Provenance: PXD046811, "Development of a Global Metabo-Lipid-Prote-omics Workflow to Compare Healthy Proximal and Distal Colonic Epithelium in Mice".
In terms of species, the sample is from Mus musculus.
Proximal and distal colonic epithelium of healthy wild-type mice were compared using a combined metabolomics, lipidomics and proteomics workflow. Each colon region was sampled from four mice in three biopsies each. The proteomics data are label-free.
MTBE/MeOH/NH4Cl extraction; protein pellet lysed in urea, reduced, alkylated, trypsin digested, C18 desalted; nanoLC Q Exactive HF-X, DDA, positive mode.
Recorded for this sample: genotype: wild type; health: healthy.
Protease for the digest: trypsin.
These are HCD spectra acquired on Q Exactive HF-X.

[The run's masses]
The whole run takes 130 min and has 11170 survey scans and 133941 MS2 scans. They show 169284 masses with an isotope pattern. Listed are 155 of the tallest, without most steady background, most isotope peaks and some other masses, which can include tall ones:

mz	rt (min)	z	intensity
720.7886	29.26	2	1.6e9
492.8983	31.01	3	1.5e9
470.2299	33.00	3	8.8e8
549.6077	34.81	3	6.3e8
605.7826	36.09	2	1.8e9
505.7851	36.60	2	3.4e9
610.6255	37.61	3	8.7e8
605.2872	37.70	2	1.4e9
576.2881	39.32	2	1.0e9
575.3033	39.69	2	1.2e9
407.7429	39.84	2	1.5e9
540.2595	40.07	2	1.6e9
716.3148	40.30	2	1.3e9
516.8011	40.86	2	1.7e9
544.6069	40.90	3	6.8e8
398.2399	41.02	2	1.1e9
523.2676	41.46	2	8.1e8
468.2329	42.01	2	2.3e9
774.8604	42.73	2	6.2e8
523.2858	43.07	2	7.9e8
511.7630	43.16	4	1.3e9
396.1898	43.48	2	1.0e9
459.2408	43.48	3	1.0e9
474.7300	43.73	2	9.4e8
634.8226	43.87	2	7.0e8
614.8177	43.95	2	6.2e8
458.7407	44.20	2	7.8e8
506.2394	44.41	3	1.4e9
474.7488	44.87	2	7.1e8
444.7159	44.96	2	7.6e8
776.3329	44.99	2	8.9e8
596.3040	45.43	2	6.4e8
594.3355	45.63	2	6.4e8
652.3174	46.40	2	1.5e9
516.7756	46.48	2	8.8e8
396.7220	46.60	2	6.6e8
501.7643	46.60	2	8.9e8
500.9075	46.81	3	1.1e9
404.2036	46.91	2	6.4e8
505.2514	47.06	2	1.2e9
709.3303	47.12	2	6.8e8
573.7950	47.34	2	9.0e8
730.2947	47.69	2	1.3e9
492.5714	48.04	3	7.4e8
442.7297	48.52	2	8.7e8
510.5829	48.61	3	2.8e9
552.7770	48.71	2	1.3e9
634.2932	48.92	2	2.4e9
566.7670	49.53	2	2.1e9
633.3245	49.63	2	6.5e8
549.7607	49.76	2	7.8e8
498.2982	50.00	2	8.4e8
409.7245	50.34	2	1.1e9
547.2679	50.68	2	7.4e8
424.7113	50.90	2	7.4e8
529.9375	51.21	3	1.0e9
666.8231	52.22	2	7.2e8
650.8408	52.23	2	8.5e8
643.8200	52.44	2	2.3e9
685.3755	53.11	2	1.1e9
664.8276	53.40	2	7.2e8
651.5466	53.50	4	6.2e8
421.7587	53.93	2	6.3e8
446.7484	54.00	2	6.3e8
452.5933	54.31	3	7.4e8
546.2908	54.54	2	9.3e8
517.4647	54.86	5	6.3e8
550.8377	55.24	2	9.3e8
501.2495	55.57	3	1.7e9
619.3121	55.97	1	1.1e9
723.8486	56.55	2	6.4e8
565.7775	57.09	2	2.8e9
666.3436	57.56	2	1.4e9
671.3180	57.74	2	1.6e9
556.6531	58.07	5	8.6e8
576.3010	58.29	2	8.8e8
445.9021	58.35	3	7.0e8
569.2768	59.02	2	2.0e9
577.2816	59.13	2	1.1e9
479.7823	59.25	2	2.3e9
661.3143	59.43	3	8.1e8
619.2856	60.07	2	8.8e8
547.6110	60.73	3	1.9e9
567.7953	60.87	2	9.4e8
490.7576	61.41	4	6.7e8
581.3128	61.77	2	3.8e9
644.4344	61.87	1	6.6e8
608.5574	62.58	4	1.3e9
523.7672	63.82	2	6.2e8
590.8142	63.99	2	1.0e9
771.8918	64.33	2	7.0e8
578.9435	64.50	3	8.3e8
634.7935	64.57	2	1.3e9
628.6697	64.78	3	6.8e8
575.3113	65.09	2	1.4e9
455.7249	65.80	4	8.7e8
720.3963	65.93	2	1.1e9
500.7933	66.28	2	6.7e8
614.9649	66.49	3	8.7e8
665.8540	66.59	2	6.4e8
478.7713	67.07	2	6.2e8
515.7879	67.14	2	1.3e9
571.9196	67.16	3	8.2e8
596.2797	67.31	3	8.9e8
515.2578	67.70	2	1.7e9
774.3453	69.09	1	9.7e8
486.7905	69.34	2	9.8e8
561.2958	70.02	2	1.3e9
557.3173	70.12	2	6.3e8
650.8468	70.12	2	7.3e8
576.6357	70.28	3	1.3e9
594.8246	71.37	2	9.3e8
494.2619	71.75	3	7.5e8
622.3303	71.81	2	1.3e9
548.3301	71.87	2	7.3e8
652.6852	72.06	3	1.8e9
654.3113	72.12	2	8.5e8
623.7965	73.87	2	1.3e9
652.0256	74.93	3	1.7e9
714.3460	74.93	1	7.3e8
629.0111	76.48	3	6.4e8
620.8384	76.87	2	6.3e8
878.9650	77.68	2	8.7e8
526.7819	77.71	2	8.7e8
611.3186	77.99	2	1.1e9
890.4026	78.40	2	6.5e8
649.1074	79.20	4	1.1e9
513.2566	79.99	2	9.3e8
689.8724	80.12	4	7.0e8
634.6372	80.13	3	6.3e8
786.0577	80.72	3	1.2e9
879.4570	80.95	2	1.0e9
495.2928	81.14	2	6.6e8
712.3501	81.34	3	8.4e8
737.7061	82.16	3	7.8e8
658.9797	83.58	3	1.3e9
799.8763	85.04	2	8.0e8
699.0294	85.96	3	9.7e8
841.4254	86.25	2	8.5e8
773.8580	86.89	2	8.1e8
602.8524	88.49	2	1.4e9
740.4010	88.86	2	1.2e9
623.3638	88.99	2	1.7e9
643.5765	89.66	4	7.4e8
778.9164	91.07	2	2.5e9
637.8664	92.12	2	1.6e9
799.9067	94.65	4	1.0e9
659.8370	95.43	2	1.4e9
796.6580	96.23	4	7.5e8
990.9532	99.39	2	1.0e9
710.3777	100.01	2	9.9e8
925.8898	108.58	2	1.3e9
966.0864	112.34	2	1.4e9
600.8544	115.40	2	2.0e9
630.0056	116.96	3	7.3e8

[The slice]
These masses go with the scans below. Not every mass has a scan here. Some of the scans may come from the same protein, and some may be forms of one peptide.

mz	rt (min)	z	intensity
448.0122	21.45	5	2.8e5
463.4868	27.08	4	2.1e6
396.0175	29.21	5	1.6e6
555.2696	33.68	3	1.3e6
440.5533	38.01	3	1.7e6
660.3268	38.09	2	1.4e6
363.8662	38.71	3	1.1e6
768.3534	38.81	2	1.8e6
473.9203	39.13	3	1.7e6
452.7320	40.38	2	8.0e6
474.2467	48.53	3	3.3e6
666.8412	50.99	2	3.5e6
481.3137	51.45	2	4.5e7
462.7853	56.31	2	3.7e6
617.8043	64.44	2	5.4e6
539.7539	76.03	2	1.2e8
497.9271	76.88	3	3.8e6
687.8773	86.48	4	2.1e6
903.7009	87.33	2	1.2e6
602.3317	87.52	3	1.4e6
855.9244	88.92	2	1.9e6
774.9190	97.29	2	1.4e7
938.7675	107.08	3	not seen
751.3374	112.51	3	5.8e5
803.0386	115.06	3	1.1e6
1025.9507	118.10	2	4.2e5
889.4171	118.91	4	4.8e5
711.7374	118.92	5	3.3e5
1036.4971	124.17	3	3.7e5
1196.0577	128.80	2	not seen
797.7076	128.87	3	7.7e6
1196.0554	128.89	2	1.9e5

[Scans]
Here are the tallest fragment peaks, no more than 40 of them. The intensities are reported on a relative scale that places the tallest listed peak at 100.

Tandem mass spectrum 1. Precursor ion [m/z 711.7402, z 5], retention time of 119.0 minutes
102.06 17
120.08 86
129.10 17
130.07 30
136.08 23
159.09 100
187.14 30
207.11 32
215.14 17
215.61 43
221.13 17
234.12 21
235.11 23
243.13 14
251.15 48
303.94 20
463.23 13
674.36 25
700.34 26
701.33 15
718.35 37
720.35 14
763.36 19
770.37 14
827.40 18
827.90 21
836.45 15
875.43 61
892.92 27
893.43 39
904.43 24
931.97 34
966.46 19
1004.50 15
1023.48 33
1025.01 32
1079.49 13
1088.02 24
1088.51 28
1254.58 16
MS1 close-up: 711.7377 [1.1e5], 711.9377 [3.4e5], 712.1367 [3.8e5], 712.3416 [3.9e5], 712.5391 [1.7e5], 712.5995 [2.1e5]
Possible sequences: {"LHPDPGTWESFLENFMDGKVSYGSWYQHVK": "probable, 90%"}
Ions assigned: imm. E at 102.06, imm. F at 120.08, y1-H2O at 129.10, imm. Y at 136.08, imm. W at 159.09, int. SF-CO at 207.11, int. LE-CO at 215.14, int. SF at 235.11, int. LE at 243.13, b2 at 251.15, b4 at 463.23, y5 at 674.36, b7-H2O at 700.34, b7 at 718.35, y19^3+ at 763.36, y14^2+ at 827.40, y14^2+ M+1 at 827.90, y15^2+ at 892.92, y15^2+ M+1 at 893.43, b8 at 904.43, y16^2+ at 966.46, y8 at 1004.50, y17^2+ at 1023.48, y18-NH3^2+ at 1079.49, y10 at 1254.58

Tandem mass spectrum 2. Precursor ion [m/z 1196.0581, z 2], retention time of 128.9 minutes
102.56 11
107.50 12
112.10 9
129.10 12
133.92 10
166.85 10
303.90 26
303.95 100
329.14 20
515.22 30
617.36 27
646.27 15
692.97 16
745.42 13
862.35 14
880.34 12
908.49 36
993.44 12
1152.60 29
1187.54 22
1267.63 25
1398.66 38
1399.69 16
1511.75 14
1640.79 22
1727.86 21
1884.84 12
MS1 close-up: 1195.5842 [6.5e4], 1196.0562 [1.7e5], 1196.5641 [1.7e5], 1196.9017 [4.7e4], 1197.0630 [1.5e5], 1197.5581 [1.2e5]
Possible sequences: {"SGTTWMSEIMDMIYQGGKLDK": "probable, 90%"}
Ions assigned: y1-H2O at 129.10, b4-H2O at 329.14, b5-H2O at 515.22, y6 at 617.36, b6-H2O at 646.27, y7 at 745.42, b8-H2O at 862.35, b8 at 880.34, y8 at 908.49, b9 at 993.44, y10 at 1152.60, parent-NH3^2+ at 1187.54, y11 at 1267.63, y12 at 1398.66, y13 at 1511.75, y14 at 1640.79, y15 at 1727.86

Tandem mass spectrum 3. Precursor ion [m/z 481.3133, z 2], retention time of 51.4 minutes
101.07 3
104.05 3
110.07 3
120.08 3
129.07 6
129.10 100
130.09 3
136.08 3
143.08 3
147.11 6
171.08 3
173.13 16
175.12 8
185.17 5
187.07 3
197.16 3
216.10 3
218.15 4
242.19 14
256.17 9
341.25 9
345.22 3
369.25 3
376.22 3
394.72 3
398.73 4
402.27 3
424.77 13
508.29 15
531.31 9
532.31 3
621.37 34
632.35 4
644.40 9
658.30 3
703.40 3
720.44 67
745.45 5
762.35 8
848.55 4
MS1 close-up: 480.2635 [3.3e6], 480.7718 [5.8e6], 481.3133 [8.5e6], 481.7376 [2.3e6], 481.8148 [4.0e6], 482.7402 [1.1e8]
Possible sequences: {"IKVIYVAR": "secure, 99%"}
Ions assigned: imm. Y at 136.08, y1 at 175.12, b2 at 242.19, b3 at 341.25, y3 at 345.22, int. VIY at 376.22, y7^2+ at 424.77, y4 at 508.29, y5 at 621.37, y6 at 720.44

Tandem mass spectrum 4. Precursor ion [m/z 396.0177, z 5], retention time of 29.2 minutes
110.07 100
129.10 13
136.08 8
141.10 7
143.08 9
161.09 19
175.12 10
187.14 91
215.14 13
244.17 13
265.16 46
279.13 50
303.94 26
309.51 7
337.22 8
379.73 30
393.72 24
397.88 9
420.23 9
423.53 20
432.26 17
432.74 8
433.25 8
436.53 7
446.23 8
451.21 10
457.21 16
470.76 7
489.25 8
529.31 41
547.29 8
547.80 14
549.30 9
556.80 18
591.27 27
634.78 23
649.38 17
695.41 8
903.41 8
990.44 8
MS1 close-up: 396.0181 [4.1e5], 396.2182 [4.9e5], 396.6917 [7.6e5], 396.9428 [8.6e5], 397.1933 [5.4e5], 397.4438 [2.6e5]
Possible sequences: {"PIRPGQHPAASPTHPGTVR": "probable, 90%"}
Ions assigned: imm. H at 110.07, y1 at 175.12, y5^2+ at 265.16, b7^2+ at 393.72, y4 at 432.26, y8^2+ at 432.74, b8-H2O^2+ at 433.25, y5 at 529.31, y11^2+ at 547.29, b11-H2O^2+ at 547.80, b11^2+ at 556.80, b6 at 649.38

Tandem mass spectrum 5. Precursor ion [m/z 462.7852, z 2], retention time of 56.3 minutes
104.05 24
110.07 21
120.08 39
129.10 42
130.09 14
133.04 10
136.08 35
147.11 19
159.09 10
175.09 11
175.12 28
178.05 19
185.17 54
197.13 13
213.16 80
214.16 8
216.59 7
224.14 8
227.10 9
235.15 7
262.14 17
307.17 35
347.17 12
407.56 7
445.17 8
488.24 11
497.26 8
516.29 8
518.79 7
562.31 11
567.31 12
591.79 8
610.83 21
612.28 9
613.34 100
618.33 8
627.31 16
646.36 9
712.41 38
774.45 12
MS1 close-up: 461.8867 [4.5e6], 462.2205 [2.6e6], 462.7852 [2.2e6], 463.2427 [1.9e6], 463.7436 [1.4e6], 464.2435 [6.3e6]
Possible sequences: {"IVVPLNNR": "secure, 99%"}
Ions assigned: y1 at 175.12, a2 at 185.17, int. VP at 197.13, b2 at 213.16, y5^2+ at 307.17, y4 at 516.29, y5 at 613.34, y6 at 712.41

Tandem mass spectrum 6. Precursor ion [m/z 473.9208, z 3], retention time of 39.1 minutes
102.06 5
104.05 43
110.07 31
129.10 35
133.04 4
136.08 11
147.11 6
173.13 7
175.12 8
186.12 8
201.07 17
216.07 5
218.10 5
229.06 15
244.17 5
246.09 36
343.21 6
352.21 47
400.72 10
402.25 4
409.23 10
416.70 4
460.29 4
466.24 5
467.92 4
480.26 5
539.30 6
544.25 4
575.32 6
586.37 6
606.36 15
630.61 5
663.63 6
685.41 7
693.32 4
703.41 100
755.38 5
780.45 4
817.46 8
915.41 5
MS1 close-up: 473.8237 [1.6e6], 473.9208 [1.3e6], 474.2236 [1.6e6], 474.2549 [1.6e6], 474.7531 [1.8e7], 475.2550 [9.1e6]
Possible sequences: {"HSSASGIGHIQVAR": "uncertain, 60%"}
Ions assigned: imm. H at 110.07, y1 at 175.12, parent-H2O^3+ at 467.92, y5 at 586.37, y7 at 780.45

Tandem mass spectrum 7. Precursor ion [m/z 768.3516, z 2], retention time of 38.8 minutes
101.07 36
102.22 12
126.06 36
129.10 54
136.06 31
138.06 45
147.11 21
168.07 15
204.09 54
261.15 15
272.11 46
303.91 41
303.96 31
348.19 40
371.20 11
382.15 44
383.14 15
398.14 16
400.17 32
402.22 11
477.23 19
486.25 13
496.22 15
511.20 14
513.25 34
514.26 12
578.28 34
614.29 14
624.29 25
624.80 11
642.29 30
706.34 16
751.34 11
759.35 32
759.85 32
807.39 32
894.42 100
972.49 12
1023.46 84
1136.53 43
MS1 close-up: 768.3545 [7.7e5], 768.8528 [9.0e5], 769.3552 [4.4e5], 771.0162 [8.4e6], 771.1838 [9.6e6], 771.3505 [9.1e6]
Possible sequences: {"C(pyrocam)KQLESTQTESNK": "favoured, 75%"}
Ions assigned: imm. Q at 101.07, y1-H2O at 129.10, y1 at 147.11, y2 at 261.15, b2 at 272.11, y3 at 348.19, b3-H2O at 382.15, b3-NH3 at 383.14, b3 at 400.17, y4 at 477.23, b4-NH3 at 496.22, b4 at 513.25, y5 at 578.28, a5 at 614.29, b5-H2O at 624.29, b5 at 642.29, y6 at 706.34, parent-H2O^2+ at 759.35, parent-NH3^2+ at 759.85, y7 at 807.39, y8 at 894.42, y9 at 1023.46, y10 at 1136.53

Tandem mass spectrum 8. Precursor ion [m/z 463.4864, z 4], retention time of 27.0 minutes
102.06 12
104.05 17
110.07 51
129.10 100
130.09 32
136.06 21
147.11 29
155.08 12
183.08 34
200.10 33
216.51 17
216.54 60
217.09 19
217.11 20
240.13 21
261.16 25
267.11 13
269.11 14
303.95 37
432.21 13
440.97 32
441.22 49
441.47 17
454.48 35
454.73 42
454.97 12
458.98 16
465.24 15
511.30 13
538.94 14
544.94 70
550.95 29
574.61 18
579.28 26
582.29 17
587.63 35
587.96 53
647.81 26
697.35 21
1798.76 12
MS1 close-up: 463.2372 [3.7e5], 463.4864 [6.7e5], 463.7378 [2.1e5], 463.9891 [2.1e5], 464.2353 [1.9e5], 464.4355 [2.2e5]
Possible sequences: {"AQEKVHEMEKEHLNK via the M+1 peak": "secure, 99%"}
Ions assigned: imm. E at 102.06, imm. M at 104.05, imm. H at 110.07, y1-H2O at 129.10, y1-NH3 at 130.09, y1 at 147.11, b2-NH3 at 183.08, b2 at 200.10, y2 at 261.16, y10^3+ at 432.21, parent-NH3^4+ at 458.98, y11^3+ at 465.24, y4 at 511.30, y13^3+ at 550.95, y9^2+ at 579.28, y10^2+ at 647.81, y11^2+ at 697.35

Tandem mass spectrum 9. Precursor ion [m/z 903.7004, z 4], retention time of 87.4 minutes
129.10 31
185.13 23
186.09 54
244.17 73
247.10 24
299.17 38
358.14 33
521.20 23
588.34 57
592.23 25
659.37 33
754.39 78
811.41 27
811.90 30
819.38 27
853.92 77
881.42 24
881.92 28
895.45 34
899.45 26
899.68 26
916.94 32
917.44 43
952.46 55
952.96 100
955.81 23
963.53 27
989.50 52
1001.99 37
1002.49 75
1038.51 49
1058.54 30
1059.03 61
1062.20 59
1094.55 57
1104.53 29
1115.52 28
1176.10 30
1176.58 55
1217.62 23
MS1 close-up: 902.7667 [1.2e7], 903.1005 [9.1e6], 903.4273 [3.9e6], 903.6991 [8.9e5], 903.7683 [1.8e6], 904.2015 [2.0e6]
Possible sequences: {"ANLEAFTADKDIAITSDKPAAAVGMAGSFTDAERR via the M+1 peak": "uncertain, 60%"}
Ions assigned: b2 at 186.09, b3 at 299.17, y17^2+ at 853.92, y9 at 1038.51

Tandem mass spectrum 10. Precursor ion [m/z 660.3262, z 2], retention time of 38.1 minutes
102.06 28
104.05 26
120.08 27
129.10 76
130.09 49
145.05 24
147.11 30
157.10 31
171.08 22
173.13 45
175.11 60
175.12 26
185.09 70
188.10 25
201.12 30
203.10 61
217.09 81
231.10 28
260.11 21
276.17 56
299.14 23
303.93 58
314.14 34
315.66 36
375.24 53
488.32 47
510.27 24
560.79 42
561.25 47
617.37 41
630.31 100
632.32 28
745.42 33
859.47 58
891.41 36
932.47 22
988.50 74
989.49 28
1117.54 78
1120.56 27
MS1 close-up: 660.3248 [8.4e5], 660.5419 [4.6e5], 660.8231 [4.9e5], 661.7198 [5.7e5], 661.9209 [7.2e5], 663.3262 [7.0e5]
Possible sequences: {"TTEENQELVTR": "secure, 99%"}
Ions assigned: imm. E at 102.06, int. VT-CO at 173.13, a2 at 175.11, y1 at 175.12, b2-H2O at 185.09, int. VT at 201.12, b2 at 203.10, int. TE at 231.10, y2 at 276.17, b3-H2O at 314.14, y3 at 375.24, y4 at 488.32, y5 at 617.37, y6 at 745.42, y7 at 859.47, y8 at 988.50, y9 at 1117.54

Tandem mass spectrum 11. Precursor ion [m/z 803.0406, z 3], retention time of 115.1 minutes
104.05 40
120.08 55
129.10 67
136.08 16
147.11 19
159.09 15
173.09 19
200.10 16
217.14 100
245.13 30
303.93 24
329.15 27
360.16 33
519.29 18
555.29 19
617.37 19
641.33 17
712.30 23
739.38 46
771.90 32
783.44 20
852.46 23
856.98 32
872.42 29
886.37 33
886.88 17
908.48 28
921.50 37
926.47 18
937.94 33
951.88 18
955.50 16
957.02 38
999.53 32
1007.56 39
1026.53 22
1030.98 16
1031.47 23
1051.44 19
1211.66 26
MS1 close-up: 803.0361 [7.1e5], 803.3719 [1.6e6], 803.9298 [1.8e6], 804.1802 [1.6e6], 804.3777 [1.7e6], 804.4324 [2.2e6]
Possible sequences: {"SGTTWMSEIMDM(ox)IYQGGKLDK": "uncertain, 50%", "SGTTWMSEIM(ox)DMIYQGGKLDK": "uncertain, 40%"}
The fragments leave the site open.
Ions assigned, taking the likeliest candidate: imm. M at 104.05, y1-H2O at 129.10, imm. Y at 136.08, y1 at 147.11, imm. W at 159.09, b4-H2O at 329.15, int. IMD at 360.16, y6 at 617.37, y15^2+ at 872.42, y8 at 908.48, y16^2+ at 937.94, y17^2+ at 1030.98

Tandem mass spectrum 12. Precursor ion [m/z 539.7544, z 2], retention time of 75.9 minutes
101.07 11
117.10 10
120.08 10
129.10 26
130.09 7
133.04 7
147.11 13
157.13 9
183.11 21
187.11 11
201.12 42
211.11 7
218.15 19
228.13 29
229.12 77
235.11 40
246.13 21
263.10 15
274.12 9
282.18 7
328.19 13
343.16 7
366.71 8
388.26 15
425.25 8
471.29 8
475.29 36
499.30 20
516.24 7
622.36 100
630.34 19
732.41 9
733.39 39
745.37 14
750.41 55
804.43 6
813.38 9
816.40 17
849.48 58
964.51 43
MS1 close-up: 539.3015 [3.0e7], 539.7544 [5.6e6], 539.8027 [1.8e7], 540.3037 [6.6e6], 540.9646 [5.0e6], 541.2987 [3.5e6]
Possible sequences: {"DFADMPNLR": "secure, 99%"}
Ions assigned: imm. F at 120.08, a2 at 235.11, b2 at 263.10, y4 at 499.30, y5 at 630.34, y6 at 745.37, y7 at 816.40
Probable second peptide in the scan: LDVQFSGLAK/2 at m/z 539.30, with y1 at 147.11, y2 at 218.15, b2 at 229.12, b3 at 328.19, y4 at 388.26, y5 at 475.29, y6 at 622.36, y7 at 750.41, y8 at 849.48, y9 at 964.51

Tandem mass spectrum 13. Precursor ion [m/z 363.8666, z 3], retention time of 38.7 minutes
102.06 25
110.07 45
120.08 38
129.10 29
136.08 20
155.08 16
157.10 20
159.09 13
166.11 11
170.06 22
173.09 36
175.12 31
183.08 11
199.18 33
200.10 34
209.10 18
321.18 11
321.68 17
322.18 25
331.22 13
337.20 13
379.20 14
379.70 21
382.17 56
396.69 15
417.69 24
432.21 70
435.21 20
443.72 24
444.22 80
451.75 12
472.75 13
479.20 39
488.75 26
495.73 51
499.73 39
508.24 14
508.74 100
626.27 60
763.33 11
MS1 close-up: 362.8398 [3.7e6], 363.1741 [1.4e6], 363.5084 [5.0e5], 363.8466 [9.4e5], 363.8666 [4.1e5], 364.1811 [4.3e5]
Possible sequences: {"LLATGGMDRR": "secure, 99%"}
Ions assigned: y2^2+ at 166.11, y1 at 175.12, a2 at 199.18, y2 at 331.22, y7^2+ at 396.69, y8^2+ at 432.21, y9^2+ at 488.75

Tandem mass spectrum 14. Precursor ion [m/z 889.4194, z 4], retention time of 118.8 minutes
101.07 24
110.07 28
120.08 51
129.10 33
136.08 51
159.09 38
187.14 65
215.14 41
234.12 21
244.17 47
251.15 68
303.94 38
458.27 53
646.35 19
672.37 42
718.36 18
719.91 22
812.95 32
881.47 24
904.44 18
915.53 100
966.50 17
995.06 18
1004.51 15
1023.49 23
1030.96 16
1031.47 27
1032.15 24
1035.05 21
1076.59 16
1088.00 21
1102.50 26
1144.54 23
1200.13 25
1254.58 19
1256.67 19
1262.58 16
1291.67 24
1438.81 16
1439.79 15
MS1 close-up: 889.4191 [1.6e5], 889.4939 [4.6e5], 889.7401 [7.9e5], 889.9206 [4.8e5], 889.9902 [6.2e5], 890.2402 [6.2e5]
The same neutral mass as scan 1, at another charge and at about the same time. The peaks in common include that scan's b2, b7, b8, y8, y10 and y17^2+.
Possible sequences: {"LHPDPGTWESFLENFMDGKVSYGSWYQHVK": "probable, 90%"}
Ions assigned: imm. Q at 101.07, imm. H at 110.07, imm. F at 120.08, y1-H2O at 129.10, imm. Y at 136.08, imm. W at 159.09, b2 at 251.15, b7 at 718.36, b8 at 904.44, y8 at 1004.51, y17^2+ at 1023.49, y26^3+ at 1031.47, y18^2+ at 1088.00, b10-H2O at 1102.50, y19^2+ at 1144.54, y10 at 1254.58

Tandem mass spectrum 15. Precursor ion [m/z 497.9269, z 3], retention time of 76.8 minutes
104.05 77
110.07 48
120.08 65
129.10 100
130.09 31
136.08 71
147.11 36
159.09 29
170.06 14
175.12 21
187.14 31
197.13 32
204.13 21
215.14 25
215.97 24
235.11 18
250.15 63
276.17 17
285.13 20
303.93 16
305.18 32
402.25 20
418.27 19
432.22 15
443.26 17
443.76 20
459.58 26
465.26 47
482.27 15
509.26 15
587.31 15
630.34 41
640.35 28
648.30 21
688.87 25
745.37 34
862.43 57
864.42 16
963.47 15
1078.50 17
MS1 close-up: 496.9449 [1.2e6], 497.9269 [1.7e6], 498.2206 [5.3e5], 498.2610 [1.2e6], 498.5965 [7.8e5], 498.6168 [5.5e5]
Possible sequences: {"LTAKDFADMPNLR": "secure, 99%"}
Ions assigned: imm. M at 104.05, imm. F at 120.08, y1 at 175.12, a2 at 187.14, b2-H2O at 197.13, b2 at 215.14, y4^2+ at 250.15, y3 at 402.25, y4-NH3 at 482.27, y5 at 630.34, y6 at 745.37, b8 at 862.43, y8 at 963.47, y9 at 1078.50

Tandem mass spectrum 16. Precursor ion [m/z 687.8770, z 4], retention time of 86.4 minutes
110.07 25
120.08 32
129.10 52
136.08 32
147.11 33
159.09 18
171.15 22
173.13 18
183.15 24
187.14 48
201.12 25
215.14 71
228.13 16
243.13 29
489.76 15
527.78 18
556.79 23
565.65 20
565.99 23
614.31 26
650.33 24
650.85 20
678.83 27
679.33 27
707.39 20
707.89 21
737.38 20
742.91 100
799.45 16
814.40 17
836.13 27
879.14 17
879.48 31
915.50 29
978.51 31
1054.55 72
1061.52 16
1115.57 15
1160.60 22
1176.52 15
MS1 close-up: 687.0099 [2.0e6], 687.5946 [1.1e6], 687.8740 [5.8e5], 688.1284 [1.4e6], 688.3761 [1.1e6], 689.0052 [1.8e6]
Possible sequences: {"IEEIRLEGNPIALGKHPNSFIC(cam)LK": "probable, 90%"}
Ions assigned: imm. H at 110.07, imm. F at 120.08, y1-H2O at 129.10, y1 at 147.11, a2 at 215.14, b2 at 243.13, y8^2+ at 489.76, b9^2+ at 527.78, y15^3+ at 565.65, y15^3+ M+1 at 565.99, y11^2+ at 650.85, y12^2+ at 707.39, y12^2+ M+1 at 707.89, y13^2+ at 742.91, y14^2+ at 799.45, y22^3+ at 836.13, y23^3+ at 879.14, y23^3+ M+1 at 879.48, y8 at 978.51, b9 at 1054.55, y9 at 1115.57

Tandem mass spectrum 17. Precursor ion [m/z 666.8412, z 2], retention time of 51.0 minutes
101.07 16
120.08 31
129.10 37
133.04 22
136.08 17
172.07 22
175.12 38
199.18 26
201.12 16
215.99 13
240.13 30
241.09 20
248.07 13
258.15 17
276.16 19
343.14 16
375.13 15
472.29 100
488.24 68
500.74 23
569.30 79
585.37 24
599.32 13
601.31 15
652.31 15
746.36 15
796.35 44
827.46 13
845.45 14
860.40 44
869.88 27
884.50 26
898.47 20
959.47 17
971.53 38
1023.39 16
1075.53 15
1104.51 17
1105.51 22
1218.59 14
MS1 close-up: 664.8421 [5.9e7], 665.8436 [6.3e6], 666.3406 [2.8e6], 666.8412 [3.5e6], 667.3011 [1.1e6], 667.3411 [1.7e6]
Possible sequences: {"ISC(cam)SGNQLPTVR via the M+1 peak": "probable, 90%", "EKETMIIPDEK": "outside chance, 5%"}
More than one peptide fits the precursor and some of the fragments.
Ions assigned, taking the likeliest candidate: imm. Q at 101.07, imm. C(cam) at 133.04, y1 at 175.12, b2 at 201.12, b3-H2O at 343.14, y4 at 472.29, y5 at 585.37, y7 at 827.46, b8 at 860.40, y8 at 884.50, y9 at 971.53, y11 at 1218.59

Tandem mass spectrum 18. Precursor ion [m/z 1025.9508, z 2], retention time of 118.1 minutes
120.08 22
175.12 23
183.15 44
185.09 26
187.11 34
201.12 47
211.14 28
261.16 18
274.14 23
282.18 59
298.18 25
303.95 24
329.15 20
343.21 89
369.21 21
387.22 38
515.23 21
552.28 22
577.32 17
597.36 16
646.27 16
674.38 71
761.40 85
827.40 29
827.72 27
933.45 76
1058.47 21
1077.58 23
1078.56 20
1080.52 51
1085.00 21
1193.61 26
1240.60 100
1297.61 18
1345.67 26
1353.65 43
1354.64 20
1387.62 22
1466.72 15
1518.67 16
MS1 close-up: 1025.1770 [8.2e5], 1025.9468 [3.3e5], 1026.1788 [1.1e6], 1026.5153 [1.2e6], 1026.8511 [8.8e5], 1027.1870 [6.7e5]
Possible sequences: {"SGTTWMSEIMDM(ox)IYQGGK": "uncertain, 50%", "SGTTWMSEIM(ox)DMIYQGGK": "uncertain, 40%"}
The fragments leave the site open.
Ions assigned, taking the likeliest candidate: y2-NH3 at 187.11, y3 at 261.16, b4-H2O at 329.15, b5-H2O at 515.23, y5 at 552.28, b6-H2O at 646.27, y9 at 1058.47, y12 at 1387.62, y13 at 1518.67

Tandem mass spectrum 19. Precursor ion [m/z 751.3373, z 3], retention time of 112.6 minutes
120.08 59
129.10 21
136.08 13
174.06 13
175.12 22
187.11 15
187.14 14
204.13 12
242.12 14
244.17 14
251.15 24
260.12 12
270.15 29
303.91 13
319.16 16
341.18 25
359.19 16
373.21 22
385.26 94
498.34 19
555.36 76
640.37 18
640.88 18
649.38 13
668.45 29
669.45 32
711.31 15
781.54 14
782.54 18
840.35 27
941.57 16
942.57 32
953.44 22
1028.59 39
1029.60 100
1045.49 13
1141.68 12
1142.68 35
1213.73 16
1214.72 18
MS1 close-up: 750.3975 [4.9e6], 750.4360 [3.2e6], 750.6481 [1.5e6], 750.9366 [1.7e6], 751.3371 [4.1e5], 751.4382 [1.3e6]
Possible sequences: {"LHPDPGTW(diox)ESFLENFMDGK": "outside chance, 35%"}
Ions assigned: imm. F at 120.08, y1-H2O at 129.10, y2-NH3 at 187.11, y2 at 204.13, b2 at 251.15, y3 at 319.16, y6 at 711.31, y7 at 840.35, y8 at 953.44

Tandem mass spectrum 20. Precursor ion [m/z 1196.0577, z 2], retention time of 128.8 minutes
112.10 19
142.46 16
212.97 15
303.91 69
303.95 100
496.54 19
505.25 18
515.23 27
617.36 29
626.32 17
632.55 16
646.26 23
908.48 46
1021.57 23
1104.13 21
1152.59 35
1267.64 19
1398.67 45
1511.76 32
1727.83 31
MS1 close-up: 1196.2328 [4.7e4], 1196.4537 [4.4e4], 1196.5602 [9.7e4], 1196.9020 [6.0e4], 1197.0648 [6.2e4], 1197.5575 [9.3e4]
The same precursor as scan 2 and at about the same time. Shared peaks include scan 2's y6, y8, y10, y11, y12, y13 and y15.
Possible sequences: {"SGTTWMSEIMDMIYQGGKLDK": "probable, 90%"}
Ions assigned: b5-H2O at 515.23, y6 at 617.36, b6-H2O at 646.26, y8 at 908.48, y9 at 1021.57, y10 at 1152.59, y11 at 1267.64, y12 at 1398.67, y13 at 1511.76, y15 at 1727.83

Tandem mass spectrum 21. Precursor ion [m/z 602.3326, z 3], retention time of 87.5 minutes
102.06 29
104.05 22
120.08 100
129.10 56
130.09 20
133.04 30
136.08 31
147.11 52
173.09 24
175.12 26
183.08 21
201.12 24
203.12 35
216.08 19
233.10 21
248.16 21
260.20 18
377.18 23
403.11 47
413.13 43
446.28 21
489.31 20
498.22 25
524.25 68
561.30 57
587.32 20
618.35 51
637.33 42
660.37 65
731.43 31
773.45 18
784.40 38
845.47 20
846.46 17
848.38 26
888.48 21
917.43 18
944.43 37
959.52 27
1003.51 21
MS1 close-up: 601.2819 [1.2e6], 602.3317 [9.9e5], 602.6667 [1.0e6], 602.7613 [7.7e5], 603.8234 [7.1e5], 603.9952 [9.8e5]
Possible sequences: {"QKISFLENNLEQLTK": "secure, 99%"}
Ions assigned: imm. E at 102.06, imm. F at 120.08, y1-H2O at 129.10, y1-NH3 at 130.09, y1 at 147.11, y2 at 248.16, y4 at 489.31, b5-NH3 at 587.32, y5 at 618.35, y6 at 731.43, y7 at 845.47, y8 at 959.52
Probable second peptide in the scan: EMC(cam)FLFSDR/2 at m/z 602.76, with y1 at 175.12, y3 at 377.18, y4 at 524.25, y5 at 637.33, y6 at 784.40, y7 at 944.43

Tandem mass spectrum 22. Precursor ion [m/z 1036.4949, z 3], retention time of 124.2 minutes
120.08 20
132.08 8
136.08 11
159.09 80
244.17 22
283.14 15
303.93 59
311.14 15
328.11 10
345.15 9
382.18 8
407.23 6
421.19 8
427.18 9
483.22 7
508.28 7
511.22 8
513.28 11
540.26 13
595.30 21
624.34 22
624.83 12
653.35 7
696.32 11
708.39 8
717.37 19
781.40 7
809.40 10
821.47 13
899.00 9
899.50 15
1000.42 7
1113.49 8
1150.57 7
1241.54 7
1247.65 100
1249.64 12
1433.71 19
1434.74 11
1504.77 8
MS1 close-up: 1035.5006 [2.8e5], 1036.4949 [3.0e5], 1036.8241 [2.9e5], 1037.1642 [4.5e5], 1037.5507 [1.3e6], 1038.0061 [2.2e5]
Possible sequences: {"YFAETMEQLQNFTAWPDDVLISTYPK": "secure, 99%"}
Ions assigned: imm. F at 120.08, imm. Y at 136.08, imm. W at 159.09, y2 at 244.17, a2 at 283.14, b2 at 311.14, int. PDD at 328.11, b3 at 382.18, y3 at 407.23, int. PDDV at 427.18, a4 at 483.22, y4 at 508.28, b4 at 511.22, int. PDDVL at 540.26, y5 at 595.30, y11^2+ at 624.34, y6 at 708.39, y12^2+ at 717.37, y7 at 821.47, b8 at 1000.42, b9 at 1113.49, b10 at 1241.54, y11 at 1247.65, y12 at 1433.71, y13 at 1504.77

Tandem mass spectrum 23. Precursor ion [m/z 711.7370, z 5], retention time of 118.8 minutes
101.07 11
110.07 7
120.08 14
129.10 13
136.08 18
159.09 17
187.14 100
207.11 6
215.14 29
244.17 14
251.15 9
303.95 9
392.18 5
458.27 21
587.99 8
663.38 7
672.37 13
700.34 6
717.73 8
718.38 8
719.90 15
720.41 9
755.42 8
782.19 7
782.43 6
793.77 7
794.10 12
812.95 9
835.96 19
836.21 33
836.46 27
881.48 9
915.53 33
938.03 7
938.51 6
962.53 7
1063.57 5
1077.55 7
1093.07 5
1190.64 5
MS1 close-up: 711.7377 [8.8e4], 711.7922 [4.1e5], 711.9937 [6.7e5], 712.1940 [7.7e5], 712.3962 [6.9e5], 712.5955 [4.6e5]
Possible sequences: {"LHPDPGTWESFLENFMDGKVSYGSWYQHVK": "uncertain, 60%"}
Ions assigned: imm. Q at 101.07, imm. H at 110.07, imm. F at 120.08, y1-H2O at 129.10, imm. Y at 136.08, imm. W at 159.09, b2 at 251.15, b7-H2O at 700.34

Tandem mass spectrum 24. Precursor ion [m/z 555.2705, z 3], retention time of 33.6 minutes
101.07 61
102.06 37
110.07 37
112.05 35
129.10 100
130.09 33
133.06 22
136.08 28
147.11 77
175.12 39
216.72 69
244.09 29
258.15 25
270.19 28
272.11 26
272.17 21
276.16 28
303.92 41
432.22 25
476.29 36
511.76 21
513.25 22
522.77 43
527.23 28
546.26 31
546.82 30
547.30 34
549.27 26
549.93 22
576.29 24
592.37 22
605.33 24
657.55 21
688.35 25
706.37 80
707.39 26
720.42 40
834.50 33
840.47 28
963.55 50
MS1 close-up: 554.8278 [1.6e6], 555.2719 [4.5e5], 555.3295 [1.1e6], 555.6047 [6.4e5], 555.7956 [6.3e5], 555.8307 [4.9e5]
Possible sequences: {"C(pyrocam)KQLESTQTESNKK": "favoured, 75%"}
Ions assigned: imm. Q at 101.07, imm. E at 102.06, y1-H2O at 129.10, y1-NH3 at 130.09, y1 at 147.11, b2 at 272.11, y4 at 476.29, y9^2+ at 511.76, b4 at 513.25, parent-H2O^3+ at 549.27, y10^2+ at 576.29, y5 at 605.33, y6-H2O at 688.35, y6 at 706.37

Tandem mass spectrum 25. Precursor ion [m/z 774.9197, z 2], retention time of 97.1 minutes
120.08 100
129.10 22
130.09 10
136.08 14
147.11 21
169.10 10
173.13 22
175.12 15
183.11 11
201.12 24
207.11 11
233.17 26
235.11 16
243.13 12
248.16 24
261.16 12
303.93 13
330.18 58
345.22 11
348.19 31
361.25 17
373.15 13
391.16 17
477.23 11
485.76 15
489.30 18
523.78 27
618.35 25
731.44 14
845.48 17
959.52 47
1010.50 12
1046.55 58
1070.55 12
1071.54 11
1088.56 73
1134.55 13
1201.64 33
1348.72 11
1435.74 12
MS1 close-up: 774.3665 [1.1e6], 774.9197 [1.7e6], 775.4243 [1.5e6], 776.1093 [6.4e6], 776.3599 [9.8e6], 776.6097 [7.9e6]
Relative to scan 21, this peptide measures about 256.15 Da lighter. The peaks in common include scan 21's y1, y2, y4, y5, y6, y7 and y8.
Possible sequences: {"ISFLENNLEQLTK": "secure, 99%"}
Ions assigned: imm. F at 120.08, y1-H2O at 129.10, y1-NH3 at 130.09, y1 at 147.11, a2 at 173.13, b2-H2O at 183.11, b2 at 201.12, int. SF-CO at 207.11, int. FL-CO at 233.17, int. SF at 235.11, int. LE at 243.13, y2 at 248.16, int. FL at 261.16, b3-H2O at 330.18, b3 at 348.19, y3 at 361.25, int. SFLE at 477.23, y4 at 489.30, y5 at 618.35, y6 at 731.44, y7 at 845.48, y8 at 959.52, y9-H2O at 1070.55, y9-NH3 at 1071.54, y9 at 1088.56, y10 at 1201.64, y11 at 1348.72, y12 at 1435.74

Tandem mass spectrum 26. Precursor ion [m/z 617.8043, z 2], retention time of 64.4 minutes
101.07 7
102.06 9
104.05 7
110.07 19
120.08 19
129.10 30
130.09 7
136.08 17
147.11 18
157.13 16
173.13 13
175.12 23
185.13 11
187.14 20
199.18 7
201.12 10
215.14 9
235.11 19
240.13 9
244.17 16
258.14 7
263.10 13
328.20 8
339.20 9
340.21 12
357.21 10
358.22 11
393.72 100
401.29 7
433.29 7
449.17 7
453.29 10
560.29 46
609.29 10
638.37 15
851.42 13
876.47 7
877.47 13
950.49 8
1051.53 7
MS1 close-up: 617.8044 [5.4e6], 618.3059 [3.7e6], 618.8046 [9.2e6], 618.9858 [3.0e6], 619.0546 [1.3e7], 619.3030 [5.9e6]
Possible sequences: {"DFADMPNLRR": "secure, 99%"}
Ions assigned: imm. M at 104.05, imm. F at 120.08, y1 at 175.12, a2 at 235.11, b2 at 263.10, y5^2+ at 328.20, y6^2+ at 393.72, b4 at 449.17, y9^2+ at 560.29, parent-NH3^2+ at 609.29, y5-NH3 at 638.37

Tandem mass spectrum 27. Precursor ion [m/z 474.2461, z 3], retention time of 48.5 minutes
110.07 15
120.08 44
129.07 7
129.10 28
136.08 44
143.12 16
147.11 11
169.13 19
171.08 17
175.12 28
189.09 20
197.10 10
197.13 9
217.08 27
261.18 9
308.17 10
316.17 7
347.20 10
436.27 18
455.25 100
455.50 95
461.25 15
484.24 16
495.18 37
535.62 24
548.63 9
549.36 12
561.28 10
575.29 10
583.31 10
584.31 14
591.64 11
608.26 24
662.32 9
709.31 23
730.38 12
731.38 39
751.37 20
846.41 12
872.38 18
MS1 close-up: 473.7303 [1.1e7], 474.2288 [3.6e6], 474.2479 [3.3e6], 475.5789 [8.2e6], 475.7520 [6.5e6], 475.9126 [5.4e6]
Possible sequences: {"KGHLLYTLC(cam)C(cam)R": "uncertain, 50%", "KGHLIYTLC(cam)C(cam)R": "uncertain, 50%"}
Mass alone cannot separate the I and L versions.
Ions assigned, taking the likeliest candidate: imm. H at 110.07, imm. Y at 136.08, y1 at 175.12, b4 at 436.27, y3 at 495.18, y4 at 608.26, y5 at 709.31, y6 at 872.38
Probable second peptide in the scan: AVHGFFTSNNATR/3 at m/z 474.57, with b3 at 308.17, y3 at 347.20, y4 at 461.25, y5 at 575.29, y6 at 662.32

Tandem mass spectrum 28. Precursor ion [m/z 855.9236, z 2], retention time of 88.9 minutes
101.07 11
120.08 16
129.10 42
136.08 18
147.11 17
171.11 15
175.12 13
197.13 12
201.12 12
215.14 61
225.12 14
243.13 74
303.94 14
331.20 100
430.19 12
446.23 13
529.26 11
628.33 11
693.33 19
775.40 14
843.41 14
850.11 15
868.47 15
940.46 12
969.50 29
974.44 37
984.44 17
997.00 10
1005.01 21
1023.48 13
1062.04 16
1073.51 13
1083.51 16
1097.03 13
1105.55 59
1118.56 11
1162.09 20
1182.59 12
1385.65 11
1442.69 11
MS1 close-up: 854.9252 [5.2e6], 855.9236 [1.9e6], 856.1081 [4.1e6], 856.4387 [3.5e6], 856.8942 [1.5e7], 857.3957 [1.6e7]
Possible sequences: {"N(deam)AKDVVVSYYNFYK": "probable, 85%"}
Ions assigned: imm. F at 120.08, y1-H2O at 129.10, imm. Y at 136.08, y1 at 147.11, b4 at 430.19, b5 at 529.26, b6 at 628.33, y7 at 984.44, y8 at 1083.51, y9 at 1182.59

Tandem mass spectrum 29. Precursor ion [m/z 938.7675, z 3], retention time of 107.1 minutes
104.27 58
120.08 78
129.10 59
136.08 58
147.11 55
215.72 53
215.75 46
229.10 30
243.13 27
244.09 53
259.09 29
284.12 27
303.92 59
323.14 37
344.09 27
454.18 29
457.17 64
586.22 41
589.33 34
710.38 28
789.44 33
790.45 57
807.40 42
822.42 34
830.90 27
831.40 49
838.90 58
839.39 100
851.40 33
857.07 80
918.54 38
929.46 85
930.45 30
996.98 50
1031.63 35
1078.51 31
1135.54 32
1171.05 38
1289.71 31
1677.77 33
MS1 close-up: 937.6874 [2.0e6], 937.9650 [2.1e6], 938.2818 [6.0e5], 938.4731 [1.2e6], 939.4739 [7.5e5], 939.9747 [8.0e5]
Possible sequences: {"ENPMANYTTIPTEVM(ox)DHTISPFMR via the M+3 peak": "outside chance, 25%", "ENPMAN(deam)YTTIPTEVMDHTISPFM(ox)R via the M+2 peak": "outside chance, 20%", "ENPMANYTTIPTEVMDHTISPFM(ox)R via the M+3 peak": "outside chance, 5%"}
Ions assigned, taking the likeliest candidate: imm. F at 120.08, imm. Y at 136.08, b2 at 244.09, b3-H2O at 323.14, b4-H2O at 454.18, y14^2+ at 838.90, y14^2+ M+1 at 839.39

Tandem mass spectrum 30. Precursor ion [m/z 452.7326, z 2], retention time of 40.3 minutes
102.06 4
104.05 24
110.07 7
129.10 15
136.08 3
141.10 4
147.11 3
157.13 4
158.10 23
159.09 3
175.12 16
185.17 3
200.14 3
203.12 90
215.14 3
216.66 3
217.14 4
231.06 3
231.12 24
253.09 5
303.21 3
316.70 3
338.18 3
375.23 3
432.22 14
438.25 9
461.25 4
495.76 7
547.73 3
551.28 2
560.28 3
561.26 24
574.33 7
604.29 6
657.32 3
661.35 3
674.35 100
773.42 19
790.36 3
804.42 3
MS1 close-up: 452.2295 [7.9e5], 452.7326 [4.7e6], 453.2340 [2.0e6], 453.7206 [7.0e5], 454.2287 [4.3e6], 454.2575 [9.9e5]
Possible sequences: {"MVLEQER": "secure, 99%"}
Ions assigned: imm. E at 102.06, imm. M at 104.05, y1 at 175.12, a2 at 203.12, b2 at 231.12, y3 at 432.22, y4 at 561.26, y5-NH3 at 657.32, y5 at 674.35, y6 at 773.42

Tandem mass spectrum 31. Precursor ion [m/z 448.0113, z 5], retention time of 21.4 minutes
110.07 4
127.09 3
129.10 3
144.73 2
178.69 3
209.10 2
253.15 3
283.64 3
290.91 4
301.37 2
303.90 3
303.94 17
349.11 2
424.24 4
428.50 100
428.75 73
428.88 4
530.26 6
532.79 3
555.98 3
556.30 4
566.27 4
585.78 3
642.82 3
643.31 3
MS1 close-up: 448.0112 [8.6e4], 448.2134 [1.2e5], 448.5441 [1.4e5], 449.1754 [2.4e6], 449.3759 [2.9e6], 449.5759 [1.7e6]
Possible sequences: {"AHSAGAAASGGGGPQAQAHGEPHGR": "uncertain, 60%"}
Ions assigned: imm. H at 110.07, b2 at 209.10, b7^2+ at 283.64, y12^3+ at 428.88, y10^2+ at 530.26, b7 at 566.27, y11-NH3^2+ at 585.78, y12^2+ at 642.82, y12^2+ M+1 at 643.31

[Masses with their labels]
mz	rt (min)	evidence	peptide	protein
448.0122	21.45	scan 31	AHSAGAAASGGGGPQAQAHGEPHGR (uncertain)	Mepce, if the peptide is right
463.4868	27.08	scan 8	AQEKVHEMEKEHLNK via the M+1 peak	Kif5b
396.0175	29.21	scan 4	PIRPGQHPAASPTHPGTVR	Kif5b
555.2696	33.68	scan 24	C(pyrocam)KQLESTQTESNKK (uncertain)	Kif5b, if the peptide is right
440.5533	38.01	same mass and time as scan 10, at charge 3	TTEENQELVTR	Atg16l1
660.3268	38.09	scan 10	TTEENQELVTR	Atg16l1
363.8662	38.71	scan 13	LLATGGMDRR	Atg16l1
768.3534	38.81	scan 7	C(pyrocam)KQLESTQTESNK (uncertain)	Kif5b, if the peptide is right
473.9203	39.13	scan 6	HSSASGIGHIQVAR (uncertain)	Siglec1, if the peptide is right
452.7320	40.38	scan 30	MVLEQER	Kif5b
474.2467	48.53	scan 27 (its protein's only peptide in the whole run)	KGHLLYTLC(cam)C(cam)R (I or L uncertain)	Defa1 (or a close relative) (rests on one peptide)
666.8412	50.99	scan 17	ISC(cam)SGNQLPTVR via the M+1 peak	Col6a3
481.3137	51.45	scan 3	IKVIYVAR	Sult1a1
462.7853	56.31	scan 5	IVVPLNNR	Jchain
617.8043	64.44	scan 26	DFADMPNLRR	Ogn
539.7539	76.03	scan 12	DFADMPNLR	Ogn
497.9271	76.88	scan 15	LTAKDFADMPNLR	Ogn
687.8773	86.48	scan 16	IEEIRLEGNPIALGKHPNSFIC(cam)LK	Ogn
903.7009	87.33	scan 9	ANLEAFTADKDIAITSDKPAAAVGMAGSFTDAERR via the M+1 peak (uncertain)	Kif5b, if the peptide is right
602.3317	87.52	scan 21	QKISFLENNLEQLTK	Kif5b (or a close relative)
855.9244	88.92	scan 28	N(deam)AKDVVVSYYNFYK	Sult1a1
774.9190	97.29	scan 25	ISFLENNLEQLTK	Kif5b (or a close relative)
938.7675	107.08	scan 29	ENPMANYTTIPTEVM(ox)DHTISPFMR via the M+3 peak (only a guess)	a variant or close relative of Sult1a1, if the peptide is right
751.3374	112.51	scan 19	LHPDPGTW(diox)ESFLENFMDGK (only a guess)	Sult1a1, if the peptide is right
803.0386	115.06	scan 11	SGTTWMSEIMDM(ox)IYQGGKLDK (site uncertain)	a variant or close relative of Sult1a1
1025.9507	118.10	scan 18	SGTTWMSEIMDM(ox)IYQGGK (site uncertain)	a variant or close relative of Sult1a1
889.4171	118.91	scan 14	LHPDPGTWESFLENFMDGKVSYGSWYQHVK	Sult1a1
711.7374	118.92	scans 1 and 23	LHPDPGTWESFLENFMDGKVSYGSWYQHVK	Sult1a1
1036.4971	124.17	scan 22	YFAETMEQLQNFTAWPDDVLISTYPK	Sult1a1
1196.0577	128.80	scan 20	SGTTWMSEIMDMIYQGGKLDK	a variant or close relative of Sult1a1
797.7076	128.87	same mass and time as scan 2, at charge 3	SGTTWMSEIMDMIYQGGKLDK	a variant or close relative of Sult1a1
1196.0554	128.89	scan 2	SGTTWMSEIMDMIYQGGKLDK	a variant or close relative of Sult1a1

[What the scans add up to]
- Scans 1, 2, 3, 11, 14, 18, 20, 22 and 28: 6 peptides of Sulfotransferase 1A1 (Sult1a1, P52840) or of its close relatives. Scans 19, 23 and 29 may belong here too.
- Scans 4, 8, 21, 25 and 30: 5 peptides of Kinesin-1 heavy chain (Kif5b, Q61768). These scans cover residues 676-690, 740-746, 830-844 and 923-941 of its 963 residues. 2 of the peptides could also come from a close relative. Scans 7, 9 and 24 may belong here too.
- Scans 10 and 13: 2 peptides of Autophagy-related protein 16-1 (Atg16l1, Q8C0J2). These scans cover residues 183-193 and 336-345 of its 607 residues.
- Scans 12, 15, 16 and 26: 4 peptides of Mimecan (Ogn, Q62000). These scans cover residues 134-147 and 267-290 of its 298 residues.